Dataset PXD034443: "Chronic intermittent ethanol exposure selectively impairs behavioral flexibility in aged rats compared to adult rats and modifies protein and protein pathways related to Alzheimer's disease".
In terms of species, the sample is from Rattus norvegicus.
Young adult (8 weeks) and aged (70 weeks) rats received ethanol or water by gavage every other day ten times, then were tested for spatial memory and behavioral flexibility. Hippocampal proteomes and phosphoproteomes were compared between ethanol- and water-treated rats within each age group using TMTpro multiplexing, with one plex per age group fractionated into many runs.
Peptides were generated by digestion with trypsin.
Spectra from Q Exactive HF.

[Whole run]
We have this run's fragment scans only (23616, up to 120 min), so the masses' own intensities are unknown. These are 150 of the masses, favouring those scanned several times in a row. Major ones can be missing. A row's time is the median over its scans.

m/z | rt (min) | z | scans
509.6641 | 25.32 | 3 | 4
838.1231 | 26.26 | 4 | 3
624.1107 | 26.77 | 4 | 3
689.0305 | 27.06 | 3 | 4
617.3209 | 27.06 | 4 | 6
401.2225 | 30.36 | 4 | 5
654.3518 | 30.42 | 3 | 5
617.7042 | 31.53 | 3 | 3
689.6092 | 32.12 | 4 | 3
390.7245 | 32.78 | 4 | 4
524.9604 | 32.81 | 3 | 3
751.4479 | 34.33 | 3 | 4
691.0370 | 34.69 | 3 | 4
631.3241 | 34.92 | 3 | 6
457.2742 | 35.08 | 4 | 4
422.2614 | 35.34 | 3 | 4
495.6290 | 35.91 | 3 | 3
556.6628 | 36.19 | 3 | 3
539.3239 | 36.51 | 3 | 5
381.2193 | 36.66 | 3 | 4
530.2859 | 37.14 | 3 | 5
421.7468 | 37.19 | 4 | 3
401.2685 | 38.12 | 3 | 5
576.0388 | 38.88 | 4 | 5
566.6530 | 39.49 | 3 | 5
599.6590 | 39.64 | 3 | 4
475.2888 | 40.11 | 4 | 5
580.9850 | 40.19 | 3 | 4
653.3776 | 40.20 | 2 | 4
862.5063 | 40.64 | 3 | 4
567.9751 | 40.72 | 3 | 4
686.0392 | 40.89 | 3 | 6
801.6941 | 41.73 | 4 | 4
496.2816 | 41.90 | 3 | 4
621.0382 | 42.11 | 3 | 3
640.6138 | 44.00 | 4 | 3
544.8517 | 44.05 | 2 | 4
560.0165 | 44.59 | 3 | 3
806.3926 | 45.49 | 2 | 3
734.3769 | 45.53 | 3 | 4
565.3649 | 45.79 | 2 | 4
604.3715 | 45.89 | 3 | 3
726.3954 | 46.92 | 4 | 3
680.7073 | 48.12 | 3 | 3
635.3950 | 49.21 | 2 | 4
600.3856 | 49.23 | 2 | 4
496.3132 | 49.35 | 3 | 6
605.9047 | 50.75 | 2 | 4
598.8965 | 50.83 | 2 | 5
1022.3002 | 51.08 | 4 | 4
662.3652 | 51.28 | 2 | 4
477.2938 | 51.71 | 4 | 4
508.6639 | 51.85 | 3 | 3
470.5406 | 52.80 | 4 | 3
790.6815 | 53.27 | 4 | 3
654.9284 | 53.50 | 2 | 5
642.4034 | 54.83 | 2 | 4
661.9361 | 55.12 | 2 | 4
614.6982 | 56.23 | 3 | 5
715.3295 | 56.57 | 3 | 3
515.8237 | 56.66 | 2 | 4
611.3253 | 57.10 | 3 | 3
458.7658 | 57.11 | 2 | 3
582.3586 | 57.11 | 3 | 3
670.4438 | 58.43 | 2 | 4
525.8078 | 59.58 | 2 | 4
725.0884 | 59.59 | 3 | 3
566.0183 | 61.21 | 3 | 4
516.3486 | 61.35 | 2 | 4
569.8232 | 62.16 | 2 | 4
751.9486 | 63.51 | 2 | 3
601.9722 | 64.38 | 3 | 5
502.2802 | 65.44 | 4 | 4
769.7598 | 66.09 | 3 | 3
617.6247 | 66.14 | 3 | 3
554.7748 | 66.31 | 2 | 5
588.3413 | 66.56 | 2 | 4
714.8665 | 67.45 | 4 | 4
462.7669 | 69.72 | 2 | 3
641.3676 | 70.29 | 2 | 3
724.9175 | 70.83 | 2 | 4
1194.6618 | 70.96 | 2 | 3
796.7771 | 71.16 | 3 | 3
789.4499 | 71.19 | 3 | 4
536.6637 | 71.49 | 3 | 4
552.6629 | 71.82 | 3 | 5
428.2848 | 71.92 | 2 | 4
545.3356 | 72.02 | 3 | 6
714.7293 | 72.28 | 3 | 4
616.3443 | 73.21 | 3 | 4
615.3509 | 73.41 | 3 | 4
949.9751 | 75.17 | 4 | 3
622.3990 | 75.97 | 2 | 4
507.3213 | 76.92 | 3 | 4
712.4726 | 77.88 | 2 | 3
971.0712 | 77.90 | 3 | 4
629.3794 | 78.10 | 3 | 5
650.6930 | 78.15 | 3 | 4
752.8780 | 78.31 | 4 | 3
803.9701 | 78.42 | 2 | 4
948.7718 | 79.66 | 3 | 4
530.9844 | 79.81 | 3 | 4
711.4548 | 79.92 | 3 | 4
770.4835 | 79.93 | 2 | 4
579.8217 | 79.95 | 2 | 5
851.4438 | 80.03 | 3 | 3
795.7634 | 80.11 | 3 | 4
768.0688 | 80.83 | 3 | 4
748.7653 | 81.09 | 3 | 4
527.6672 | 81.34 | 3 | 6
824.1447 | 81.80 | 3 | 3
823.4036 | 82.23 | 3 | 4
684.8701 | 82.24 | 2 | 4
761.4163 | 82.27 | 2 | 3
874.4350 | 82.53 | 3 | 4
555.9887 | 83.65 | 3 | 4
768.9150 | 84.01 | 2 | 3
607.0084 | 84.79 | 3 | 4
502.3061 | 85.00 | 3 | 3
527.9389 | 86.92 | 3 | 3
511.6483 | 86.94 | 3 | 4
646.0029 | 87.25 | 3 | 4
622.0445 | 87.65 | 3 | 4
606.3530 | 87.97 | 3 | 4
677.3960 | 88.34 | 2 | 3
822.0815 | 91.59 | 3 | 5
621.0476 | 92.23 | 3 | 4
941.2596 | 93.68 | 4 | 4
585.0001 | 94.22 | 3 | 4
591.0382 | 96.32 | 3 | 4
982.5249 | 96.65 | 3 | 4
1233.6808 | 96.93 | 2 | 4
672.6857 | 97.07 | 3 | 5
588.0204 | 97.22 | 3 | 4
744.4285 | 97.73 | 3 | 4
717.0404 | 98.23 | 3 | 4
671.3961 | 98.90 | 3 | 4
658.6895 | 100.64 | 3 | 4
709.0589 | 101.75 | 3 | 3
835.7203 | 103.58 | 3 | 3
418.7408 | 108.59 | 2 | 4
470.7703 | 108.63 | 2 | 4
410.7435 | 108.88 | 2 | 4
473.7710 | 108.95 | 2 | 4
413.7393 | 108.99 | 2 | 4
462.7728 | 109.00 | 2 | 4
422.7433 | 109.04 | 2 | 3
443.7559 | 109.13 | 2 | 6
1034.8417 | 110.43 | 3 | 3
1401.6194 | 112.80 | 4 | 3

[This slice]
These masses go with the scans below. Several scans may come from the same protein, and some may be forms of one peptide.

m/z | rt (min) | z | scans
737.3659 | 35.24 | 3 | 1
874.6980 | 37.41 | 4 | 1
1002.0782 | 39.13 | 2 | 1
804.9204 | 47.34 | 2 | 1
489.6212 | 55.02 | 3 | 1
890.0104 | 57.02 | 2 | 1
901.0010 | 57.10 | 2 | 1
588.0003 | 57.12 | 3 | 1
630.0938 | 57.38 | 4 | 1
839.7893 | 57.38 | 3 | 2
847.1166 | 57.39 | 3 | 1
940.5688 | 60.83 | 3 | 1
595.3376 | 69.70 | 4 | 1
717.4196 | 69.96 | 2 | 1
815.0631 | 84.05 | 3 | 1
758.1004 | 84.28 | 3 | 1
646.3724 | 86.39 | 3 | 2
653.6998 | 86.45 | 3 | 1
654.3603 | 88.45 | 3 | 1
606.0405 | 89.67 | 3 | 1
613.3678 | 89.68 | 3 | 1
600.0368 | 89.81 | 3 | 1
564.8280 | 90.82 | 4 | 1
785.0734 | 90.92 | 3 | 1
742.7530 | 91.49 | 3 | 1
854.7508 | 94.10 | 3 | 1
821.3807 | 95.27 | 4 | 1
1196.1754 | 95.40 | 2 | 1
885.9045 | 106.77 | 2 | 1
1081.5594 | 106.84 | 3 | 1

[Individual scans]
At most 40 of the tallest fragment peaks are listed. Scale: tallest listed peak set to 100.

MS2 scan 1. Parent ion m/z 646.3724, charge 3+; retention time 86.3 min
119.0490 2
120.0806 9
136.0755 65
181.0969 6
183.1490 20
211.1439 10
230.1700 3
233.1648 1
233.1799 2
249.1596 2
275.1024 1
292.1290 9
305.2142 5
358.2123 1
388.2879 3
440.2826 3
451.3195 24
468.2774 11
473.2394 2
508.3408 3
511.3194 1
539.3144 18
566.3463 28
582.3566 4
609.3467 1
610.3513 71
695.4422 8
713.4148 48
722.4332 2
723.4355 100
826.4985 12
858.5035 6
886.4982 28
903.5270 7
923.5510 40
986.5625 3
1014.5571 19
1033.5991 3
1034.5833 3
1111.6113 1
Possible identities:
1. [TMTpro]-YAALYQPLFDK[TMTpro] | confident
Fragment assignments:
  120.0806 imm F
  136.0755 imm Y
  183.1490 internal-PL-CO
  211.1439 internal-PL
  292.1290 internal-YQ
  305.2142 intact tag
  358.2123 internal-PLF
  440.2826 a1
  451.3195 y1
  468.2774 b1
  473.2394 internal-PLFD
  511.3194 a2
  539.3144 b2
  566.3463 y2
  582.3566 a3
  610.3513 b3
  695.4422 a4
  713.4148 y3
  723.4355 b4
  826.4985 y4
  858.5035 a5
  886.4982 b5
  923.5510 y5
  986.5625 a6
  1014.5571 b6
  1033.5991 y6-H2O
  1034.5833 y6-NH3
  1111.6113 b7

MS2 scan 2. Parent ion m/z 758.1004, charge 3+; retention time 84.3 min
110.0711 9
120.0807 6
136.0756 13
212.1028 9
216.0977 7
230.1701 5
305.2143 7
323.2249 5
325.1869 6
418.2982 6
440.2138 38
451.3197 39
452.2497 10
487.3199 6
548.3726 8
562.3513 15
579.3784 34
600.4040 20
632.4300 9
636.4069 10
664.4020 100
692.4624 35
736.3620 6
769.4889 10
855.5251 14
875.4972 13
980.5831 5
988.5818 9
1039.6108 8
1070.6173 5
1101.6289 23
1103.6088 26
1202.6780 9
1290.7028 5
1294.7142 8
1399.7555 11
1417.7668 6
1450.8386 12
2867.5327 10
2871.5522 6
Possible identities:
1. [TMTpro]-M[Oxidation]VIPGGIDVNTYLQK[TMTpro] | confident
Fragment assignments:
  136.0756 imm Y
  212.1028 internal-PGG
  216.0977 internal-NT
  305.2143 intact tag
  325.1869 internal-IPGG
  440.2138 internal-PGGID
  451.3197 y1
  452.2497 b1
  487.3199 b2-CH4SO
  562.3513 y2-NH3
  579.3784 y2
  600.4040 b3-CH4SO
  636.4069 a3
  664.4020 b3
  692.4624 y3
  855.5251 y4
  875.4972 b6
  988.5818 b7
  1039.6108 b8-CH4SO
  1070.6173 y6
  1103.6088 b8
  1202.6780 b9
  1399.7555 b11-H2O
  1417.7668 b11

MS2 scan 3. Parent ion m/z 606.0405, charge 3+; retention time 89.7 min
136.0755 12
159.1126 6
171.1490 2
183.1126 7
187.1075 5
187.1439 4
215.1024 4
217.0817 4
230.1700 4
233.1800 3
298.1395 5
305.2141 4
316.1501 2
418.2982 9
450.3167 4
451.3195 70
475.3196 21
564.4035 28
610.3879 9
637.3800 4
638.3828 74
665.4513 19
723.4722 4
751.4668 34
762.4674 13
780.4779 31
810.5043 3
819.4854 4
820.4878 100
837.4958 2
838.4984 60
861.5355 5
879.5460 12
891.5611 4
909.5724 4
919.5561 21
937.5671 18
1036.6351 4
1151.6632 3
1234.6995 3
Possible identities:
1. [TMTpro]-LGYISVVDTLK[TMTpro] | confident
Fragment assignments:
  136.0755 imm Y
  159.1126 internal-SV-CO
  187.1075 internal-SV
  215.1024 internal-VD
  217.0817 internal-DT
  298.1395 internal-VDT-H2O
  305.2141 intact tag
  316.1501 internal-VDT
  418.2982 b1
  451.3195 y1
  475.3196 b2
  564.4035 y2
  610.3879 a3
  638.3828 b3
  665.4513 y3
  723.4722 a4
  751.4668 b4
  762.4674 y4-H2O
  780.4779 y4
  810.5043 a5
  820.4878 b5-H2O
  838.4984 b5
  861.5355 y5-H2O
  879.5460 y5
  909.5724 a6
  919.5561 b6-H2O
  937.5671 b6
  1036.6351 b7
  1151.6632 b8
  1234.6995 b9-H2O

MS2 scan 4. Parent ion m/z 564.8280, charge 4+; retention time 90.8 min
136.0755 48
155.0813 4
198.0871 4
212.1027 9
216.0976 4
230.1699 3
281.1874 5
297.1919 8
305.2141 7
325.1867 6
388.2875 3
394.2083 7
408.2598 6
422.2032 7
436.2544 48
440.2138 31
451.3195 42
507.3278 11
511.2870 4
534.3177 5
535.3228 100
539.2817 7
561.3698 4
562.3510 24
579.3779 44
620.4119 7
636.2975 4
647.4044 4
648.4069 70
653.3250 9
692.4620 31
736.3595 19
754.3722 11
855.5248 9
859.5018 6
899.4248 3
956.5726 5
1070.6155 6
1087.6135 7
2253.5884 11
Compared with scan 2, the neutral mass is about 16.00 Da lighter. Shared peaks include scan 2's y1, y2, y3, y4 and y6. Shifted by that mass: scan 2's b1 to 436.2544, b3 to 648.4069, b6 to 859.5018, b8 to 1087.6135.
Possible identities:
1. [TMTpro]-MVIPGGIDVNTYLQK[TMTpro] | confident
Fragment assignments:
  136.0755 imm Y
  155.0813 internal-PG
  198.0871 internal-NT-H2O
  212.1027 internal-PGG
  216.0976 internal-NT
  305.2141 intact tag
  325.1867 internal-IPGG
  408.2598 a1
  436.2544 b1
  440.2138 internal-PGGID
  451.3195 y1
  507.3278 a2
  535.3228 b2
  539.2817 internal-PGGIDV
  561.3698 y2-H2O
  562.3510 y2-NH3
  579.3779 y2
  620.4119 a3
  648.4069 b3
  692.4620 y3
  855.5248 y4
  859.5018 b6
  956.5726 y5
  1070.6155 y6
  1087.6135 b8

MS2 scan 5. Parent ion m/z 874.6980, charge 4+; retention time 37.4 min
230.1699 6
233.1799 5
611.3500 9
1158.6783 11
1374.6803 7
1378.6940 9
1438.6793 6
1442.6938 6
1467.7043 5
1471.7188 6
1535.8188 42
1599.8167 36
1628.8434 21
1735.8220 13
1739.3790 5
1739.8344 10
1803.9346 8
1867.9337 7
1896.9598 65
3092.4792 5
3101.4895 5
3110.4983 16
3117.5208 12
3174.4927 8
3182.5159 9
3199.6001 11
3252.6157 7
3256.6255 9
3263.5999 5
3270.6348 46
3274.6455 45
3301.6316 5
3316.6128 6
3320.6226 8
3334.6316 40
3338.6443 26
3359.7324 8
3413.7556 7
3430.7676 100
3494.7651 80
Possible identities:
1. [TMTpro]-M[Oxidation]NEEVK[TMTpro]EDPGNPEEDK[TMTpro]DC[Carbamidomethyl]K[TMTpro] | possible
Fragment assignments:
  611.3500 y2
  1158.6783 y4
  1535.8188 b8-CH4SO
  1599.8167 b8
  1628.8434 y8
  1803.9346 b11-CH4SO
  1867.9337 b11
  1896.9598 y11

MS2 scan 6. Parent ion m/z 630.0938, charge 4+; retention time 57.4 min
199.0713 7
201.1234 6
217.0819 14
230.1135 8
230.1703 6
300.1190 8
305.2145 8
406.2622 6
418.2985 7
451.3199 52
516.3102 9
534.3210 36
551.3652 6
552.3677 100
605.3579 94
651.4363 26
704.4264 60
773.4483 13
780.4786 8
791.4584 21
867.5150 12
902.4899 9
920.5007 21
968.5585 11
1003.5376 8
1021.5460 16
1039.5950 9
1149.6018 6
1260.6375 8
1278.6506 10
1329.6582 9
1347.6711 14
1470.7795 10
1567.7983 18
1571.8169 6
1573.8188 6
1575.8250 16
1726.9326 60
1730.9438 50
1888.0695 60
Possible identities:
1. [TMTpro]-TQAVSETQESLATSEVTK[TMTpro] | confident
Fragment assignments:
  199.0713 internal-SE-H2O
  201.1234 internal-SL
  217.0819 internal-SE
  230.1135 internal-TQ
  305.2145 intact tag
  406.2622 b1
  451.3199 y1
  516.3102 b2-H2O
  534.3210 b2
  552.3677 y2
  605.3579 b3
  651.4363 y3
  704.4264 b4
  773.4483 b5-H2O
  780.4786 y4
  791.4584 b5
  867.5150 y5
  902.4899 b6-H2O
  920.5007 b6
  968.5585 y6
  1003.5376 b7-H2O
  1021.5460 b7
  1039.5950 y7
  1149.6018 b8
  1260.6375 b9-H2O
  1278.6506 b9
  1347.6711 b10-H2O

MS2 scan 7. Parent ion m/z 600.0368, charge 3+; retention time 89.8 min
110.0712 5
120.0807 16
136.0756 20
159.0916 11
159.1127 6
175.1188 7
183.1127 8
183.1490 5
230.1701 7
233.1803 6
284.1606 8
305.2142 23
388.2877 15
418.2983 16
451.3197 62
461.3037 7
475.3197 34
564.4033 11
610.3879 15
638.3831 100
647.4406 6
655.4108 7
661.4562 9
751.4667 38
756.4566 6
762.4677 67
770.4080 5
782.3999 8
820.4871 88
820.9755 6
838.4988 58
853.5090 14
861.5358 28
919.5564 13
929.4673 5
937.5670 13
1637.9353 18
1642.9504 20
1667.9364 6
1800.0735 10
Relative to scan 3, the neutral mass is about 18.01 Da lighter. The peaks in common include that scan's b1, b2, b3, b4, b5, b6, y1 and y2. Shifted by that mass: that scan's y3 to 647.4406, y4 to 762.4677, y5 to 861.5358.
Possible identities:
1. [TMTpro]-LGYISVVDT[Dehydrated]LK[TMTpro] | probable
Fragment assignments:
  136.0756 imm Y
  305.2142 intact tag
  418.2983 b1
  451.3197 y1
  475.3197 b2
  564.4033 y2
  610.3879 a3
  638.3831 b3
  647.4406 y3
  751.4667 b4
  762.4677 y4
  820.4871 b5-H2O
  838.4988 b5
  861.5358 y5
  919.5564 b6-H2O
  937.5670 b6

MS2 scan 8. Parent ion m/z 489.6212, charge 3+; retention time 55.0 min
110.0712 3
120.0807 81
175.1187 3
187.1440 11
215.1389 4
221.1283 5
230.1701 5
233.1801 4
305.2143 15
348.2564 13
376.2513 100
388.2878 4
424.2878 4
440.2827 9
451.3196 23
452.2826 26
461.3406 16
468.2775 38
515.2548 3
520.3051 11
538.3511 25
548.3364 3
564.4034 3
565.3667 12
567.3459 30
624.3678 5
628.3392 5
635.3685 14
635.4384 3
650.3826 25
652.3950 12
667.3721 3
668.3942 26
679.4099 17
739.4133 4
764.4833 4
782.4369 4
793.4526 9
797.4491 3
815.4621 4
Possible identities:
1. [TMTpro]-YVTFNSK[TMTpro] | confident
Fragment assignments:
  120.0807 imm F
  305.2143 intact tag
  440.2827 a1
  451.3196 y1
  468.2775 b1
  538.3511 y2
  567.3459 b2
  635.3685 y3-NH3
  650.3826 b3-H2O
  652.3950 y3
  668.3942 b3
  782.4369 y4-NH3
  797.4491 b4-H2O
  815.4621 b4

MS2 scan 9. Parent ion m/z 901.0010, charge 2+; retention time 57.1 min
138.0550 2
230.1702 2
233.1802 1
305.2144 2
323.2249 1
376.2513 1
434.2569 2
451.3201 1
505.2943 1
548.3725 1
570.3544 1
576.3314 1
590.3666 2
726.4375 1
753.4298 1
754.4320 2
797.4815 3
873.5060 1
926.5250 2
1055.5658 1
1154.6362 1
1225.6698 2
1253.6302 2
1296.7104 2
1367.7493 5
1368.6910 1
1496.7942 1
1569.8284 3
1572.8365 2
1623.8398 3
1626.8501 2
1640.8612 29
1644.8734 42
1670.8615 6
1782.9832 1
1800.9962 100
Possible identities:
1. [TMTpro]-EAAAVEELNPK[TMTpro] + a sodium ion in place of a proton (+21.982 Da) (site open) | possible
Fragment assignments:
  305.2144 intact tag
  434.2569 b1
  451.3201 y1
  505.2943 b2
  548.3725 y2
  576.3314 b3
  926.5250 y5
  1055.5658 y6
  1154.6362 y7
  1225.6698 y8
  1253.6302 b9
  1296.7104 y9
  1367.7493 y10
  1800.9962 precursor

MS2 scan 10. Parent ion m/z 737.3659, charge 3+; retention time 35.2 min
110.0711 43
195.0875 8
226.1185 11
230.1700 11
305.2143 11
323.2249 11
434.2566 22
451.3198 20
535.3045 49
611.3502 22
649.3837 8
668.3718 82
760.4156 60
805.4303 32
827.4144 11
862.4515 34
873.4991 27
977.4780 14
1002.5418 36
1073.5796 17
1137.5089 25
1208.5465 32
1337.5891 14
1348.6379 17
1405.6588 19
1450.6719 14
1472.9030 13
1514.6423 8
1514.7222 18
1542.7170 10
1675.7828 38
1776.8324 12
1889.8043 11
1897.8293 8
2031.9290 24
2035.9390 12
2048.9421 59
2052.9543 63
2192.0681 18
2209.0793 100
Possible identities:
1. [TMTpro]-ETPQLEAC[Carbamidomethyl]DGHGC[Carbamidomethyl]K[TMTpro] | confident
Fragment assignments:
  110.0711 imm H
  195.0875 internal-GH
  226.1185 internal-PQ
  305.2143 intact tag
  434.2566 b1
  451.3198 y1
  535.3045 b2
  611.3502 y2
  668.3718 y3
  760.4156 b4
  805.4303 y4
  862.4515 y5
  873.4991 b5
  977.4780 y6
  1002.5418 b6
  1073.5796 b7
  1137.5089 y7
  1208.5465 y8
  1337.5891 y9
  1348.6379 b9
  1405.6588 b10
  1450.6719 y10
  1514.7222 a11
  1542.7170 b11
  1675.7828 y12
  1776.8324 y13

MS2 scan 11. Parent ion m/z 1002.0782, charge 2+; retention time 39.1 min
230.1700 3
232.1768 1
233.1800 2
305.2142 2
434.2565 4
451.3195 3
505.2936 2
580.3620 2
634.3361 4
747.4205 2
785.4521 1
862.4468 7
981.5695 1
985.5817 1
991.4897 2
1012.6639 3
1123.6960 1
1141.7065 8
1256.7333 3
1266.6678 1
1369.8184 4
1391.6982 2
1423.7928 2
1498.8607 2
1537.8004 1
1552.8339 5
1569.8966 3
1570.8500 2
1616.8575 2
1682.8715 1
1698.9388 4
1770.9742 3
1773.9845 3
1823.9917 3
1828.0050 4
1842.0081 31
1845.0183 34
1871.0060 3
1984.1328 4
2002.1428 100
Possible identities:
1. [TMTpro]-EAELDEK[TMTpro]EK[TMTpro] | confident
Fragment assignments:
  305.2142 intact tag
  434.2565 b1
  451.3195 y1
  505.2936 b2
  580.3620 y2
  634.3361 b3
  747.4205 b4
  785.4521 y8^2
  862.4468 b5
  991.4897 b6
  1012.6639 y3
  1123.6960 y4-H2O
  1141.7065 y4
  1256.7333 y5
  1369.8184 y6
  1423.7928 b7
  1498.8607 y7
  1552.8339 b8
  1569.8966 y8

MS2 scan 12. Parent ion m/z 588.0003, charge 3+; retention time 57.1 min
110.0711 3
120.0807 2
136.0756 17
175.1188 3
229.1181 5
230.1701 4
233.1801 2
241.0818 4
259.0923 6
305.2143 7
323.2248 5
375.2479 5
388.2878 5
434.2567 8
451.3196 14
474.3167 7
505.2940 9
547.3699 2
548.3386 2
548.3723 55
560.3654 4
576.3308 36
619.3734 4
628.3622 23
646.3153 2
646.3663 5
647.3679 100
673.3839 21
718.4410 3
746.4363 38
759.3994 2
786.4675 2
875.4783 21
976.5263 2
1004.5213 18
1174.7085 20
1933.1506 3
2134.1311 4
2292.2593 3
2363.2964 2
Possible identities:
1. [TMTpro]-EAAAVEELN[Ammonia-loss]PK[TMTpro] | likely
Fragment assignments:
  229.1181 internal-VE
  241.0818 internal-EE-H2O
  259.0923 internal-EE
  305.2143 intact tag
  434.2567 b1
  451.3196 y1
  505.2940 b2
  548.3386 a3
  548.3723 y2
  576.3308 b3
  619.3734 a4
  628.3622 y3-NH3
  647.3679 b4
  718.4410 a5
  746.4363 b5
  875.4783 b6
  976.5263 a7
  1004.5213 b7

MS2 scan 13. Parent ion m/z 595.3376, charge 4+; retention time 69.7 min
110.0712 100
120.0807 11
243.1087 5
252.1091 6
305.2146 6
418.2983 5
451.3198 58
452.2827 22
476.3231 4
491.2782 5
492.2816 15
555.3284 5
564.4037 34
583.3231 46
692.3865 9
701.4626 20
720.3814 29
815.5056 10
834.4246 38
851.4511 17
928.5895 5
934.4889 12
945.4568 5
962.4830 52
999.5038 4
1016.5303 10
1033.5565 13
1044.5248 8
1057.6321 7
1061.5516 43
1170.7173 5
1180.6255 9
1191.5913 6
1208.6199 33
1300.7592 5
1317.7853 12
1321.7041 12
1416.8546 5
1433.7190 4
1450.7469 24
Possible identities:
1. [TMTpro]-FMHNQVFIELNHIK[TMTpro] | confident
Fragment assignments:
  110.0712 imm H
  120.0807 imm F
  243.1087 internal-NQ
  252.1091 internal-HN
  305.2146 intact tag
  451.3198 y1
  452.2827 b1
  555.3284 a2
  564.4037 y2
  583.3231 b2
  692.3865 a3
  701.4626 y3
  720.3814 b3
  815.5056 y4
  834.4246 b4
  928.5895 y5
  934.4889 a5
  945.4568 b5-NH3
  962.4830 b5
  1033.5565 a6
  1044.5248 b6-NH3
  1057.6321 y6
  1061.5516 b6
  1170.7173 y7
  1180.6255 a7
  1191.5913 b7-NH3
  1208.6199 b7
  1300.7592 y8-NH3
  1317.7853 y8
  1321.7041 b8
  1416.8546 y9
  1433.7190 b9-NH3
  1450.7469 b9

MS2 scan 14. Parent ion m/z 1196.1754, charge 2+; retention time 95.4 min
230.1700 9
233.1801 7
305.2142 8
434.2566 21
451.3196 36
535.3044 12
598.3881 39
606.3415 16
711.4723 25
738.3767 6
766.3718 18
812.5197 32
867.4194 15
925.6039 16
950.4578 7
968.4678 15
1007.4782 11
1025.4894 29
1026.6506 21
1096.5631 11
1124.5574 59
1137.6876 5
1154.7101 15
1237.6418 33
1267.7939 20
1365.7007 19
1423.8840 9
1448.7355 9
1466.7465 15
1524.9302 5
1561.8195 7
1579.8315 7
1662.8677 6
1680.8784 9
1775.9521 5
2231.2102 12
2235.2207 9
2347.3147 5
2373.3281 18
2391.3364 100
Possible identities:
1. [TMTpro]-ETAC[Carbamidomethyl]TTGVLQTLTLFK[TMTpro] | confident
Fragment assignments:
  305.2142 intact tag
  434.2566 b1
  451.3196 y1
  535.3044 b2
  598.3881 y2
  606.3415 b3
  711.4723 y3
  738.3767 a4
  766.3718 b4
  812.5197 y4
  867.4194 b5
  925.6039 y5
  950.4578 b6-H2O
  968.4678 b6
  1007.4782 b7-H2O
  1025.4894 b7
  1026.6506 y6
  1096.5631 a8
  1124.5574 b8
  1137.6876 y7-NH3
  1154.7101 y7
  1237.6418 b9
  1267.7939 y8
  1365.7007 b10
  1423.8840 y10
  1448.7355 b11-H2O
  1466.7465 b11
  1524.9302 y11
  1561.8195 b12-H2O
  1579.8315 b12
  1662.8677 b13-H2O
  1680.8784 b13
  1775.9521 b14-H2O
  2391.3364 precursor

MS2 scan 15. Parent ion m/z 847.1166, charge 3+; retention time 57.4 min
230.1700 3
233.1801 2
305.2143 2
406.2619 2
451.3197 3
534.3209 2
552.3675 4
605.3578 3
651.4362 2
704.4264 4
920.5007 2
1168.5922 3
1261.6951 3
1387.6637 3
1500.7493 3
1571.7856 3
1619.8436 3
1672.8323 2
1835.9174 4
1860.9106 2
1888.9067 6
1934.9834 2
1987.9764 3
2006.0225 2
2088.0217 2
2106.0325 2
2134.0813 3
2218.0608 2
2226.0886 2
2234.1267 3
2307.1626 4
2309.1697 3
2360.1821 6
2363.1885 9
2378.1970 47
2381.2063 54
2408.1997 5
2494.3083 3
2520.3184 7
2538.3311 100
Relative to scan 6, this peptide measures about 21.98 Da heavier. Shared peaks include that scan's b1, b2, b3, b4, b6, y1, y2 and y3.
Possible identities:
1. [TMTpro]-TQAVSETQESLATSEVTK[TMTpro] plus a sodium ion in place of a proton (+21.982 Da), site not determined | probable
Fragment assignments:
  305.2143 intact tag
  406.2619 b1
  451.3197 y1
  534.3209 b2
  552.3675 y2
  605.3578 b3
  651.4362 y3
  704.4264 b4
  920.5007 b6
  1387.6637 b10
  1500.7493 b11
  1571.7856 b12
  1619.8436 y12
  1672.8323 b13
  1835.9174 y14
  1860.9106 a15
  1888.9067 b15
  1934.9834 y15
  1987.9764 b16
  2006.0225 y16
  2134.0813 y17

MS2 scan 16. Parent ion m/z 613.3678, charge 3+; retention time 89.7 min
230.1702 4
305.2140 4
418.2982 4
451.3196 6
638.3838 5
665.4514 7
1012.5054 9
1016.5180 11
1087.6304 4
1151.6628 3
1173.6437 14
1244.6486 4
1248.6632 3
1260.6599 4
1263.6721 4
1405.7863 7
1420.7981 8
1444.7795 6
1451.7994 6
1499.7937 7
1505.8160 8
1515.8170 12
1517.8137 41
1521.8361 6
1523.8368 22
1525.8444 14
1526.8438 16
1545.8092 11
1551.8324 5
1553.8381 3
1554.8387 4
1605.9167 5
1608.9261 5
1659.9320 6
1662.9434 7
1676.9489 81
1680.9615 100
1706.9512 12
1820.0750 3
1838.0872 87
Possible identities:
1. [TMTpro]-LGYISVVDTLK[TMTpro] plus a sodium ion in place of a proton (+21.982 Da), site not determined | possible
Fragment assignments:
  305.2140 intact tag
  418.2982 b1
  451.3196 y1
  638.3838 b3
  665.4514 y3
  1087.6304 y7
  1173.6437 b8
  1420.7981 y10
  1838.0872 precursor

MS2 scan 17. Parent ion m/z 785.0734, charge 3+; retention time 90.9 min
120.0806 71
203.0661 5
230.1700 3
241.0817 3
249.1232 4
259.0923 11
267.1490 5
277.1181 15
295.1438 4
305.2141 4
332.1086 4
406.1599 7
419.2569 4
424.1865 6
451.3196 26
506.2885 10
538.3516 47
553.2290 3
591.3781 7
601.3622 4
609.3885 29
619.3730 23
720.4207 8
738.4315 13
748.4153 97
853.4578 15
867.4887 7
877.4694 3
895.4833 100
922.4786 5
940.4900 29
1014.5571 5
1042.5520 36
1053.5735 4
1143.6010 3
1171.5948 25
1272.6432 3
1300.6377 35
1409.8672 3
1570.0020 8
Possible identities:
1. [TMTpro]-NSIEFFEEISDEASK[TMTpro] | confident
Fragment assignments:
  120.0806 imm F
  203.0661 internal-SD
  241.0817 internal-EE-H2O
  249.1232 internal-EF-CO
  259.0923 internal-EE
  267.1490 internal-FF-CO
  277.1181 internal-EF
  295.1438 internal-FF
  305.2141 intact tag
  332.1086 internal-SDE
  406.1599 internal-FEE
  419.2569 b1
  424.1865 internal-EFF
  451.3196 y1
  506.2885 b2
  538.3516 y2
  553.2290 internal-EFFE
  591.3781 a3
  601.3622 b3-H2O
  609.3885 y3
  619.3730 b3
  720.4207 y4-H2O
  738.4315 y4
  748.4153 b4
  853.4578 y5
  867.4887 a5
  877.4694 b5-H2O
  895.4833 b5
  922.4786 y6-H2O
  940.4900 y6
  1014.5571 a6
  1042.5520 b6
  1053.5735 y7
  1143.6010 a7
  1171.5948 b7
  1272.6432 a8
  1300.6377 b8

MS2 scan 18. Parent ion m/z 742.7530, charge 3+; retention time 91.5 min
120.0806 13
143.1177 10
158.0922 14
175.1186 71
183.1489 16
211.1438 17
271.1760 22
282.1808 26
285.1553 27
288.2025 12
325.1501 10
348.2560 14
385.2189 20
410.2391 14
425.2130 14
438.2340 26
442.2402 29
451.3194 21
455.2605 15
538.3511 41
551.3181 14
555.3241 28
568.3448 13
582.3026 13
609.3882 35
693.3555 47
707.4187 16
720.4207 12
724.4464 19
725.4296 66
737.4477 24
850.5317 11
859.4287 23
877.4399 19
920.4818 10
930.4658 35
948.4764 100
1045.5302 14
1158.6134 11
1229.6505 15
Possible identities:
1. [TMTpro]-LC[Carbamidomethyl]DPSAPLAFLQASK[TMTpro] | confident
Fragment assignments:
  120.0806 imm F
  183.1489 internal-PL-CO
  211.1438 internal-PL
  282.1808 internal-APL
  451.3194 y1
  538.3511 y2
  609.3882 y3
  693.3555 b3
  720.4207 y4-NH3
  737.4477 y4
  850.5317 y5
  859.4287 b5-H2O
  877.4399 b5
  920.4818 a6
  930.4658 b6-H2O
  948.4764 b6
  1045.5302 b7
  1158.6134 b8
  1229.6505 b9

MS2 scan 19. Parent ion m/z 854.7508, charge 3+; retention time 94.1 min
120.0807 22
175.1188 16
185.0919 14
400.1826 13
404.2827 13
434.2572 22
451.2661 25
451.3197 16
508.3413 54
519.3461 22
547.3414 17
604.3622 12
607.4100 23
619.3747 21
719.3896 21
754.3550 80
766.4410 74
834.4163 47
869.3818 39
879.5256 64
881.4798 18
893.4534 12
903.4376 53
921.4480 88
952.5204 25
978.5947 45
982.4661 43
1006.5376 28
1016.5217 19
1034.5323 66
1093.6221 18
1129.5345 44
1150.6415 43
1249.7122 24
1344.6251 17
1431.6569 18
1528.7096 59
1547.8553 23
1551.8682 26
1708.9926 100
Possible identities:
1. [TMTpro]-ELGDDSLPSSQFLDGMN[Deamidated]YLR | probable
Fragment assignments:
  120.0807 imm F
  175.1188 y1
  185.0919 internal-PS
  400.1826 internal-PSSQ
  434.2572 b1
  451.2661 y3
  519.3461 a2
  547.3414 b2
  604.3622 b3
  719.3896 b4
  754.3550 y6
  834.4163 b5
  869.3818 y7
  893.4534 a6
  903.4376 b6-H2O
  921.4480 b6
  982.4661 y8
  1006.5376 a7
  1016.5217 b7-H2O
  1034.5323 b7
  1129.5345 y9
  1344.6251 y11
  1431.6569 y12
  1528.7096 y13

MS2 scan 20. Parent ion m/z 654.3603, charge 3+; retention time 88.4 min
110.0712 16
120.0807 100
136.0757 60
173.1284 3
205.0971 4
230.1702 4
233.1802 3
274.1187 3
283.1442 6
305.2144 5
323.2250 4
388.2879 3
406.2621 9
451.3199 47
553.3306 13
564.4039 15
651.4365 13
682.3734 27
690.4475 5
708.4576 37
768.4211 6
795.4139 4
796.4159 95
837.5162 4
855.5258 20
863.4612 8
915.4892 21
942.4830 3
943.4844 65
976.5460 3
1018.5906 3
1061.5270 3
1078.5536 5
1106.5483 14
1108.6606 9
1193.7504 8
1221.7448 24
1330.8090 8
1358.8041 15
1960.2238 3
Possible identities:
1. [TMTpro]-TFENFYFGSLK[TMTpro] | confident
Fragment assignments:
  120.0807 imm F
  136.0757 imm Y
  205.0971 internal-FG
  305.2144 intact tag
  406.2621 b1
  451.3199 y1
  553.3306 b2
  564.4039 y2
  651.4365 y3
  682.3734 b3
  690.4475 y4-H2O
  708.4576 y4
  768.4211 a4
  796.4159 b4
  837.5162 y5-H2O
  855.5258 y5
  915.4892 a5
  943.4844 b5
  1018.5906 y6
  1078.5536 a6
  1106.5483 b6

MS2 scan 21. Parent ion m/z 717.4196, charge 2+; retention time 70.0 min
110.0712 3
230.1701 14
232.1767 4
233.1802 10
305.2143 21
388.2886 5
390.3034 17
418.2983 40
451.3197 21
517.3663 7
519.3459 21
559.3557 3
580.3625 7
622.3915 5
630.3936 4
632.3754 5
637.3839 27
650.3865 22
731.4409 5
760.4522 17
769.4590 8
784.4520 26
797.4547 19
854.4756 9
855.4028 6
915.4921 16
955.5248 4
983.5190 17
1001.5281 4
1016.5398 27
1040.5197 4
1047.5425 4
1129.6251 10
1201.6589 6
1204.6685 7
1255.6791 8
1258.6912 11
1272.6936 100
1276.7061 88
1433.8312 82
Possible identities:
1. [TMTpro]-LTGFMEK[TMTpro] | probable
Fragment assignments:
  305.2143 intact tag
  390.3034 a1
  418.2983 b1
  451.3197 y1
  519.3459 b2
  580.3625 y2
  854.4756 b5
  915.4921 y5
  955.5248 a6
  983.5190 b6
  1016.5398 y6
  1433.8312 precursor

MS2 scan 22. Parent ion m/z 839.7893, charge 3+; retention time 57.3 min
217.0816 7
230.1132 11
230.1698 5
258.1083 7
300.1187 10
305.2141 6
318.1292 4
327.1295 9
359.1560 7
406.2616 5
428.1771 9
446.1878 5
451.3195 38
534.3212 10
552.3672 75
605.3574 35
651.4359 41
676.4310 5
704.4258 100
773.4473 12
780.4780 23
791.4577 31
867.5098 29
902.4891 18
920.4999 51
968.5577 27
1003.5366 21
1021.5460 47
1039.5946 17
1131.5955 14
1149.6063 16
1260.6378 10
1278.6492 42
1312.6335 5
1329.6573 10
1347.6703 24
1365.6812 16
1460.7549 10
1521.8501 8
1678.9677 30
The same neutral mass as scan 6, at another charge and at about the same time. The peaks in common include that scan's b9, y1, y2, y3, y4, y5, y6 and y7.
Possible identities:
1. [TMTpro]-TQAVSETQESLATSEVTK[TMTpro] | confident
Fragment assignments:
  217.0816 internal-SE
  230.1132 internal-TQ
  258.1083 internal-QE
  300.1187 internal-SET-H2O
  305.2141 intact tag
  318.1292 internal-SET
  359.1560 internal-ETQ
  406.2616 b1
  446.1878 internal-SETQ
  451.3195 y1
  534.3212 b2
  552.3672 y2
  605.3574 b3
  651.4359 y3
  676.4310 a4
  704.4258 b4
  773.4473 b5-H2O
  780.4780 y4
  791.4577 b5
  867.5098 y5
  902.4891 b6-H2O
  920.4999 b6
  968.5577 y6
  1003.5366 b7-H2O
  1021.5460 b7
  1039.5946 y7
  1131.5955 b8-H2O
  1149.6063 b8
  1260.6378 b9-H2O
  1278.6492 b9
  1347.6703 b10-H2O
  1365.6812 b10
  1460.7549 b11-H2O

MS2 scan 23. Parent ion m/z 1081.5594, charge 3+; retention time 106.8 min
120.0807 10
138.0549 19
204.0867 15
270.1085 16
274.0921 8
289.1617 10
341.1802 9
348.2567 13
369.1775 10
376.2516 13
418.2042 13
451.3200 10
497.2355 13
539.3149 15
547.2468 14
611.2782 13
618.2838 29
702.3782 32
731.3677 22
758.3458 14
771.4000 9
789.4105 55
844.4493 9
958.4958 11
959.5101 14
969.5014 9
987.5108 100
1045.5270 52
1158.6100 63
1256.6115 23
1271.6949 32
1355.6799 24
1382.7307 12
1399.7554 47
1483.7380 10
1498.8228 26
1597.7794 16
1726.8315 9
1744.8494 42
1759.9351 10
Possible identities:
1. [TMTpro]-AYYSPTPGDVQNFVQIISNLLAEENR | confident
Fragment assignments:
  120.0807 imm F
  270.1085 internal-PGD
  289.1617 y2
  348.2567 a1
  369.1775 internal-PGDV
  376.2516 b1
  418.2042 y3
  497.2355 internal-PGDVQ
  539.3149 b2
  547.2468 y4
  611.2782 internal-PGDVQN
  618.2838 y5
  702.3782 b3
  731.3677 y6
  771.4000 b4-H2O
  789.4105 b4
  844.4493 y7
  958.4958 y8
  959.5101 a6
  969.5014 b6-H2O
  987.5108 b6
  1045.5270 y9
  1158.6100 y10
  1256.6115 b9
  1271.6949 y11
  1355.6799 b10
  1382.7307 y12-NH3
  1399.7554 y12
  1483.7380 b11
  1498.8228 y13
  1597.7794 b12
  1726.8315 b13-H2O
  1744.8494 b13
  1759.9351 y15

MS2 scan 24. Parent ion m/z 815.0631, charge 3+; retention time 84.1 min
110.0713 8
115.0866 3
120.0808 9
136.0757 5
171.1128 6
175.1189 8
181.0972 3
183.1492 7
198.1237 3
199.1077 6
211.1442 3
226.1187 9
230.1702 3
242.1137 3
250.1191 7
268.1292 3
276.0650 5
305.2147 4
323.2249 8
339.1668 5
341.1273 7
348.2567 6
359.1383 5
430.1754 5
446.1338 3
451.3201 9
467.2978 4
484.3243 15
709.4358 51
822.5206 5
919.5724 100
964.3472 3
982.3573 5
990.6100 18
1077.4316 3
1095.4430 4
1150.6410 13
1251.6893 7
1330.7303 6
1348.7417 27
Possible identities:
1. C[Carbamidomethyl]DSTAFGADGLPTC[Carbamidomethyl]APLPQPVLR | confident
Fragment assignments:
  120.0808 imm F
  171.1128 internal-GL
  175.1189 y1
  181.0972 internal-PT-H2O
  183.1492 internal-LP-CO
  198.1237 internal-PQ-CO
  199.1077 internal-PT
  211.1442 internal-LP
  226.1187 internal-PQ
  276.0650 b2
  341.1273 internal-PTC[Carbamidomethyl]-H2O
  359.1383 internal-PTC[Carbamidomethyl]
  430.1754 internal-PTC[Carbamidomethyl]A
  446.1338 b4-H2O
  467.2978 y4-NH3
  484.3243 y4
  709.4358 y6
  822.5206 y7
  919.5724 y8
  964.3472 b10-H2O
  982.3573 b10
  990.6100 y9
  1077.4316 b11-H2O
  1095.4430 b11
  1150.6410 y10
  1251.6893 y11
  1330.7303 y12-H2O
  1348.7417 y12

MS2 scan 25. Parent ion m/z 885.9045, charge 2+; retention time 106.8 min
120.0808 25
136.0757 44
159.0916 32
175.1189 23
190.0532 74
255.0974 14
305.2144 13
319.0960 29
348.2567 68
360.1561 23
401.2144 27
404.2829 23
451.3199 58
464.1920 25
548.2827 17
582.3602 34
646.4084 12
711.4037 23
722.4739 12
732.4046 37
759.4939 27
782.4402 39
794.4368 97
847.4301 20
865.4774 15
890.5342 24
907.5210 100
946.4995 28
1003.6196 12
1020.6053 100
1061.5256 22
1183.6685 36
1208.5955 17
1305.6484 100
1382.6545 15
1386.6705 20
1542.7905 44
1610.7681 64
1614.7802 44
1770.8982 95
Possible identities:
1. [Acetyl]-M[Oxidation]EFPFDVDALFPER | confident
Fragment assignments:
  120.0808 imm F
  175.1189 y1
  190.0532 b1
  255.0974 b2-CH4SO
  319.0960 b2
  360.1561 internal-PFD
  401.2144 y3
  548.2827 y4
  732.4046 y6
  847.4301 y7
  946.4995 y8
  1061.5256 y9
  1208.5955 y10
  1305.6484 y11
Probable co-eluting peptide: [TMTpro]-DILLMLSDMDINAIAGTLK[TMTpro], 3+, precursor 885.84. Ions: y1 451.3199, b3 646.4084, y4 722.4739, b4 759.4939, b5 890.5342, b6 1003.6196

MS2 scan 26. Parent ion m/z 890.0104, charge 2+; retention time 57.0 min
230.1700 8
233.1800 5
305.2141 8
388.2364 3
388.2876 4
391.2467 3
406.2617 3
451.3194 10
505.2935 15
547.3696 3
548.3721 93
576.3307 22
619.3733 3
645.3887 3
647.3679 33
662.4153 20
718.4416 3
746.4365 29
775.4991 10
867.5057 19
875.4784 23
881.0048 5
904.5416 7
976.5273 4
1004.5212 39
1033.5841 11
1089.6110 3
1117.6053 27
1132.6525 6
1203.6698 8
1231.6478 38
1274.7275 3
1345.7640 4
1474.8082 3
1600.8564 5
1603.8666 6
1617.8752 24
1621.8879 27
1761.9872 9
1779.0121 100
Possible identities:
1. [TMTpro]-EAAAVEELNPK[TMTpro] | confident
Fragment assignments:
  305.2141 intact tag
  406.2617 a1
  451.3194 y1
  505.2935 b2
  548.3721 y2
  576.3307 b3
  619.3733 a4
  645.3887 y3-NH3
  647.3679 b4
  662.4153 y3
  718.4416 a5
  746.4365 b5
  775.4991 y4
  875.4784 b6
  881.0048 precursor-H2O^2
  904.5416 y5
  976.5273 a7
  1004.5212 b7
  1033.5841 y6
  1089.6110 a8
  1117.6053 b8
  1132.6525 y7
  1231.6478 b9
  1274.7275 y9
  1345.7640 y10
  1779.0121 precursor

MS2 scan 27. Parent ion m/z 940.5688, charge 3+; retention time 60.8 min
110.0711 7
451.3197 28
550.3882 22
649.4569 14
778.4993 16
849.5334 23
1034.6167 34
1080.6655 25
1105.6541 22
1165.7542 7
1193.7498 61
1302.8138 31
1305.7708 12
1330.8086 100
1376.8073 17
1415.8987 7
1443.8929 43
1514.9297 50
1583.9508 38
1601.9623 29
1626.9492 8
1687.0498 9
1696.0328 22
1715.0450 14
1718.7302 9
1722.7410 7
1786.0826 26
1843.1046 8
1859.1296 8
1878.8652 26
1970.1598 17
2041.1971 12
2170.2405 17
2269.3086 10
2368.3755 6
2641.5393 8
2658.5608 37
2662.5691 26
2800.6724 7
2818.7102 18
Possible identities:
1. [TMTpro]-K[TMTpro]GNTALHIASLAGQAEVVK[TMTpro] | confident
Fragment assignments:
  110.0711 imm H
  451.3197 y1
  550.3882 y2
  649.4569 y3
  778.4993 y4
  849.5334 y5
  1034.6167 y7
  1080.6655 b5
  1105.6541 y8
  1165.7542 a6
  1193.7498 b6
  1302.8138 a7
  1305.7708 y10
  1330.8086 b7
  1376.8073 y11
  1415.8987 a8
  1443.8929 b8
  1514.9297 b9
  1583.9508 b10-H2O
  1601.9623 b10
  1626.9492 y13
  1687.0498 a11
  1715.0450 b11
  1786.0826 b12
  1843.1046 b13

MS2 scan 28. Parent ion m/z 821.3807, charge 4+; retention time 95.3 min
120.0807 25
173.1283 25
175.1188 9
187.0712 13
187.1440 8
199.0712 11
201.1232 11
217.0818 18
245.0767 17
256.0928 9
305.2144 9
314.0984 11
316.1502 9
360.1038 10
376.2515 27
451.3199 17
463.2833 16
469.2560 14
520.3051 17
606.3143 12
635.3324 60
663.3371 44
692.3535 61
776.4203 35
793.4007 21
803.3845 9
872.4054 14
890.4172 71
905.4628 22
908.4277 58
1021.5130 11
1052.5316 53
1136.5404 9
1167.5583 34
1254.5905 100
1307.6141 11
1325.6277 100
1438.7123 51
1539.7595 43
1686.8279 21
Possible identities:
1. [TMTpro]-ASGDGESLDEDSEFTLASDFEIGHFFR | confident
Fragment assignments:
  120.0807 imm F
  173.1283 internal-SL-CO
  175.1188 y1
  187.0712 internal-GE
  199.0712 internal-ES-H2O
  201.1232 internal-SL
  217.0818 internal-ES
  245.0767 internal-DE
  305.2144 intact tag
  316.1502 internal-SLD
  360.1038 internal-DED
  376.2515 b1
  463.2833 b2
  469.2560 y3
  520.3051 b3
  606.3143 y4
  635.3324 b4
  663.3371 y5
  692.3535 b5
  776.4203 y6
  803.3845 b6-H2O
  890.4172 b7-H2O
  905.4628 y7
  908.4277 b7
  1021.5130 b8
  1052.5316 y8
  1136.5404 b9
  1167.5583 y9
  1254.5905 y10
  1307.6141 y11-H2O
  1325.6277 y11
  1438.7123 y12
  1539.7595 y13
  1686.8279 y14

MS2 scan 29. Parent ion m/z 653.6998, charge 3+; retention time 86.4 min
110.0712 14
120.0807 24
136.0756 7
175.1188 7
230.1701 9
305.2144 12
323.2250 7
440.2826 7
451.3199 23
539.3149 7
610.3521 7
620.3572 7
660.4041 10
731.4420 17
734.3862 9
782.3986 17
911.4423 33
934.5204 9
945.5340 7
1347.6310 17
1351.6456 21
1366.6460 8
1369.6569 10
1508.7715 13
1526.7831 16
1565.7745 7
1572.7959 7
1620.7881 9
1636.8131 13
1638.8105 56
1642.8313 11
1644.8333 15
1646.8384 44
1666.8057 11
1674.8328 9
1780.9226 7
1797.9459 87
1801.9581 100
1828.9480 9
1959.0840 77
Possible identities:
1. [TMTpro]-YAALYQPLFDK[TMTpro] + a sodium ion in place of a proton (+21.982 Da) (site open) | unlikely
Fragment assignments:
  120.0807 imm F
  136.0756 imm Y
  305.2144 intact tag
  440.2826 a1
  451.3199 y1
  539.3149 b2
  610.3521 b3
  945.5340 y5
  1508.7715 b10
  1959.0840 precursor

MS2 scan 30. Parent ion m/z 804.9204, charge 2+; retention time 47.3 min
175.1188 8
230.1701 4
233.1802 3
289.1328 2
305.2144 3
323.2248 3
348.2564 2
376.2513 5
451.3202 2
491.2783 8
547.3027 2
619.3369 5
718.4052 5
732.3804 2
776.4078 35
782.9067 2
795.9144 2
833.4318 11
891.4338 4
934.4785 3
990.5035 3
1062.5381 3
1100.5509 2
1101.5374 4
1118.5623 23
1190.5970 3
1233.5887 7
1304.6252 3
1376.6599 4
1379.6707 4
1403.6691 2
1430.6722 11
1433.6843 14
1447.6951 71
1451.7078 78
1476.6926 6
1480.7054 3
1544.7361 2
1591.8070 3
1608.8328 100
Possible identities:
1. [TMTpro]-ADQVDTQQLMR | confident
Fragment assignments:
  175.1188 y1
  289.1328 y2-NH3
  305.2144 intact tag
  348.2564 a1
  376.2513 b1
  491.2783 b2
  547.3027 y4
  619.3369 b3
  718.4052 b4
  776.4078 y6
  795.9144 precursor-H2O^2
  833.4318 b5
  891.4338 y7
  934.4785 b6
  990.5035 y8
  1062.5381 b7
  1100.5509 y9-H2O
  1101.5374 y9-NH3
  1118.5623 y9
  1190.5970 b8
  1233.5887 y10
  1608.8328 precursor

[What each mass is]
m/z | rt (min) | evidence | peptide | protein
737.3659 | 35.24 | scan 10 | [TMTpro]-ETPQLEAC[Carbamidomethyl]DGHGC[Carbamidomethyl]K[TMTpro] | Ank2
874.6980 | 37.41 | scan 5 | [TMTpro]-M[Oxidation]NEEVK[TMTpro]EDPGNPEEDK[TMTpro]DC[Carbamidomethyl]K[TMTpro] (uncertain) | Ank2, if the peptide is right
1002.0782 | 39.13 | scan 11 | [TMTpro]-EAELDEK[TMTpro]EK[TMTpro] | Ank2
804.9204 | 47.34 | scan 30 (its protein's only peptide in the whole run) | [TMTpro]-ADQVDTQQLMR | Ehd4 (rests on one peptide)
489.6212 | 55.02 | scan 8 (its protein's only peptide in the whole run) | [TMTpro]-YVTFNSK[TMTpro] | Slc38a1 (rests on one peptide)
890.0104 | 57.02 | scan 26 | [TMTpro]-EAAAVEELNPK[TMTpro] | Nap1l4
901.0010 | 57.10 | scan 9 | [TMTpro]-EAAAVEELNPK[TMTpro] and a sodium ion in place of a proton (+21.982 Da), position not fixed by the fragments (only a guess) | Nap1l4, if the peptide is right
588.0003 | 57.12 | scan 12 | [TMTpro]-EAAAVEELN[Ammonia-loss]PK[TMTpro] (uncertain) | Nap1l4, if the peptide is right
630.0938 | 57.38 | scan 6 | [TMTpro]-TQAVSETQESLATSEVTK[TMTpro] | Ank2
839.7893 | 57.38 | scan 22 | [TMTpro]-TQAVSETQESLATSEVTK[TMTpro] | Ank2
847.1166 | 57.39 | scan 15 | [TMTpro]-TQAVSETQESLATSEVTK[TMTpro], carrying a sodium ion in place of a proton (+21.982 Da) at an undetermined site | Ank2
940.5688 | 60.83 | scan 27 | [TMTpro]-K[TMTpro]GNTALHIASLAGQAEVVK[TMTpro] | Ank2
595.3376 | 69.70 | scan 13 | [TMTpro]-FMHNQVFIELNHIK[TMTpro] | Madd
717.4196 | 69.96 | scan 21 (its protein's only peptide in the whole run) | [TMTpro]-LTGFMEK[TMTpro] | Stard8 (rests on one peptide)
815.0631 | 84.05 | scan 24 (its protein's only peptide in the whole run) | C[Carbamidomethyl]DSTAFGADGLPTC[Carbamidomethyl]APLPQPVLR | Astn1 (rests on one peptide)
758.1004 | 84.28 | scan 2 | [TMTpro]-M[Oxidation]VIPGGIDVNTYLQK[TMTpro] | Crmp1
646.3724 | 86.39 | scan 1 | [TMTpro]-YAALYQPLFDK[TMTpro] | Nap1l4
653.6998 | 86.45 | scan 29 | [TMTpro]-YAALYQPLFDK[TMTpro] with a sodium ion in place of a proton (+21.982 Da) (unlocalised) (only a guess) | Nap1l4, if the peptide is right
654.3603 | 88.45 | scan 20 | [TMTpro]-TFENFYFGSLK[TMTpro] | Ascc1
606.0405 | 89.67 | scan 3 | [TMTpro]-LGYISVVDTLK[TMTpro] | Ank2
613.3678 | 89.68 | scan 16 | [TMTpro]-LGYISVVDTLK[TMTpro] + a sodium ion in place of a proton (+21.982 Da) (site open) (only a guess) | Ank2, if the peptide is right
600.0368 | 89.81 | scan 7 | [TMTpro]-LGYISVVDT[Dehydrated]LK[TMTpro] | Ank2
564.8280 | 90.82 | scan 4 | [TMTpro]-MVIPGGIDVNTYLQK[TMTpro] | Crmp1
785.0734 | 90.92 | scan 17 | [TMTpro]-NSIEFFEEISDEASK[TMTpro] | Ank2
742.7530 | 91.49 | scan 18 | [TMTpro]-LC[Carbamidomethyl]DPSAPLAFLQASK[TMTpro] | Adgrb1
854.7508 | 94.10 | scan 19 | [TMTpro]-ELGDDSLPSSQFLDGMN[Deamidated]YLR | Ank2
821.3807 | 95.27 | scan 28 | [TMTpro]-ASGDGESLDEDSEFTLASDFEIGHFFR | Nap1l4
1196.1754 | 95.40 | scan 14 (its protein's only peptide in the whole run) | [TMTpro]-ETAC[Carbamidomethyl]TTGVLQTLTLFK[TMTpro] | Dnpep (rests on one peptide)
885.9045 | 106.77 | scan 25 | [Acetyl]-M[Oxidation]EFPFDVDALFPER | Atat1
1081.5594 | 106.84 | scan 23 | [TMTpro]-AYYSPTPGDVQNFVQIISNLLAEENR | Adgrb1

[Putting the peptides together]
- Scans 1, 26 and 28: 3 peptides of Nucleosome assembly protein 1-like 4 (Nap1l4, Q5U2Z3). These scans cover residues 95-105, 147-157 and 298-324 of its 386 residues. Scans 9, 12 and 29 may belong here too.
- Scans 3, 6, 7, 10, 11, 15, 17, 19, 22 and 27: 7 peptides of Ankyrin 2 (Ank2, A0A0G2KAS9). These scans cover residues 13-21, 111-129, 819-829, 884-903, 2375-2392, 2777-2790 and 3480-3494 of its 4013 residues. Scans 5 and 16 may belong here too.
- Scans 18 and 23: 2 peptides of Adhesion G protein-coupled receptor B1 (Adgrb1, C0HL12). These scans cover residues 126-140 and 696-721 of its 1577 residues.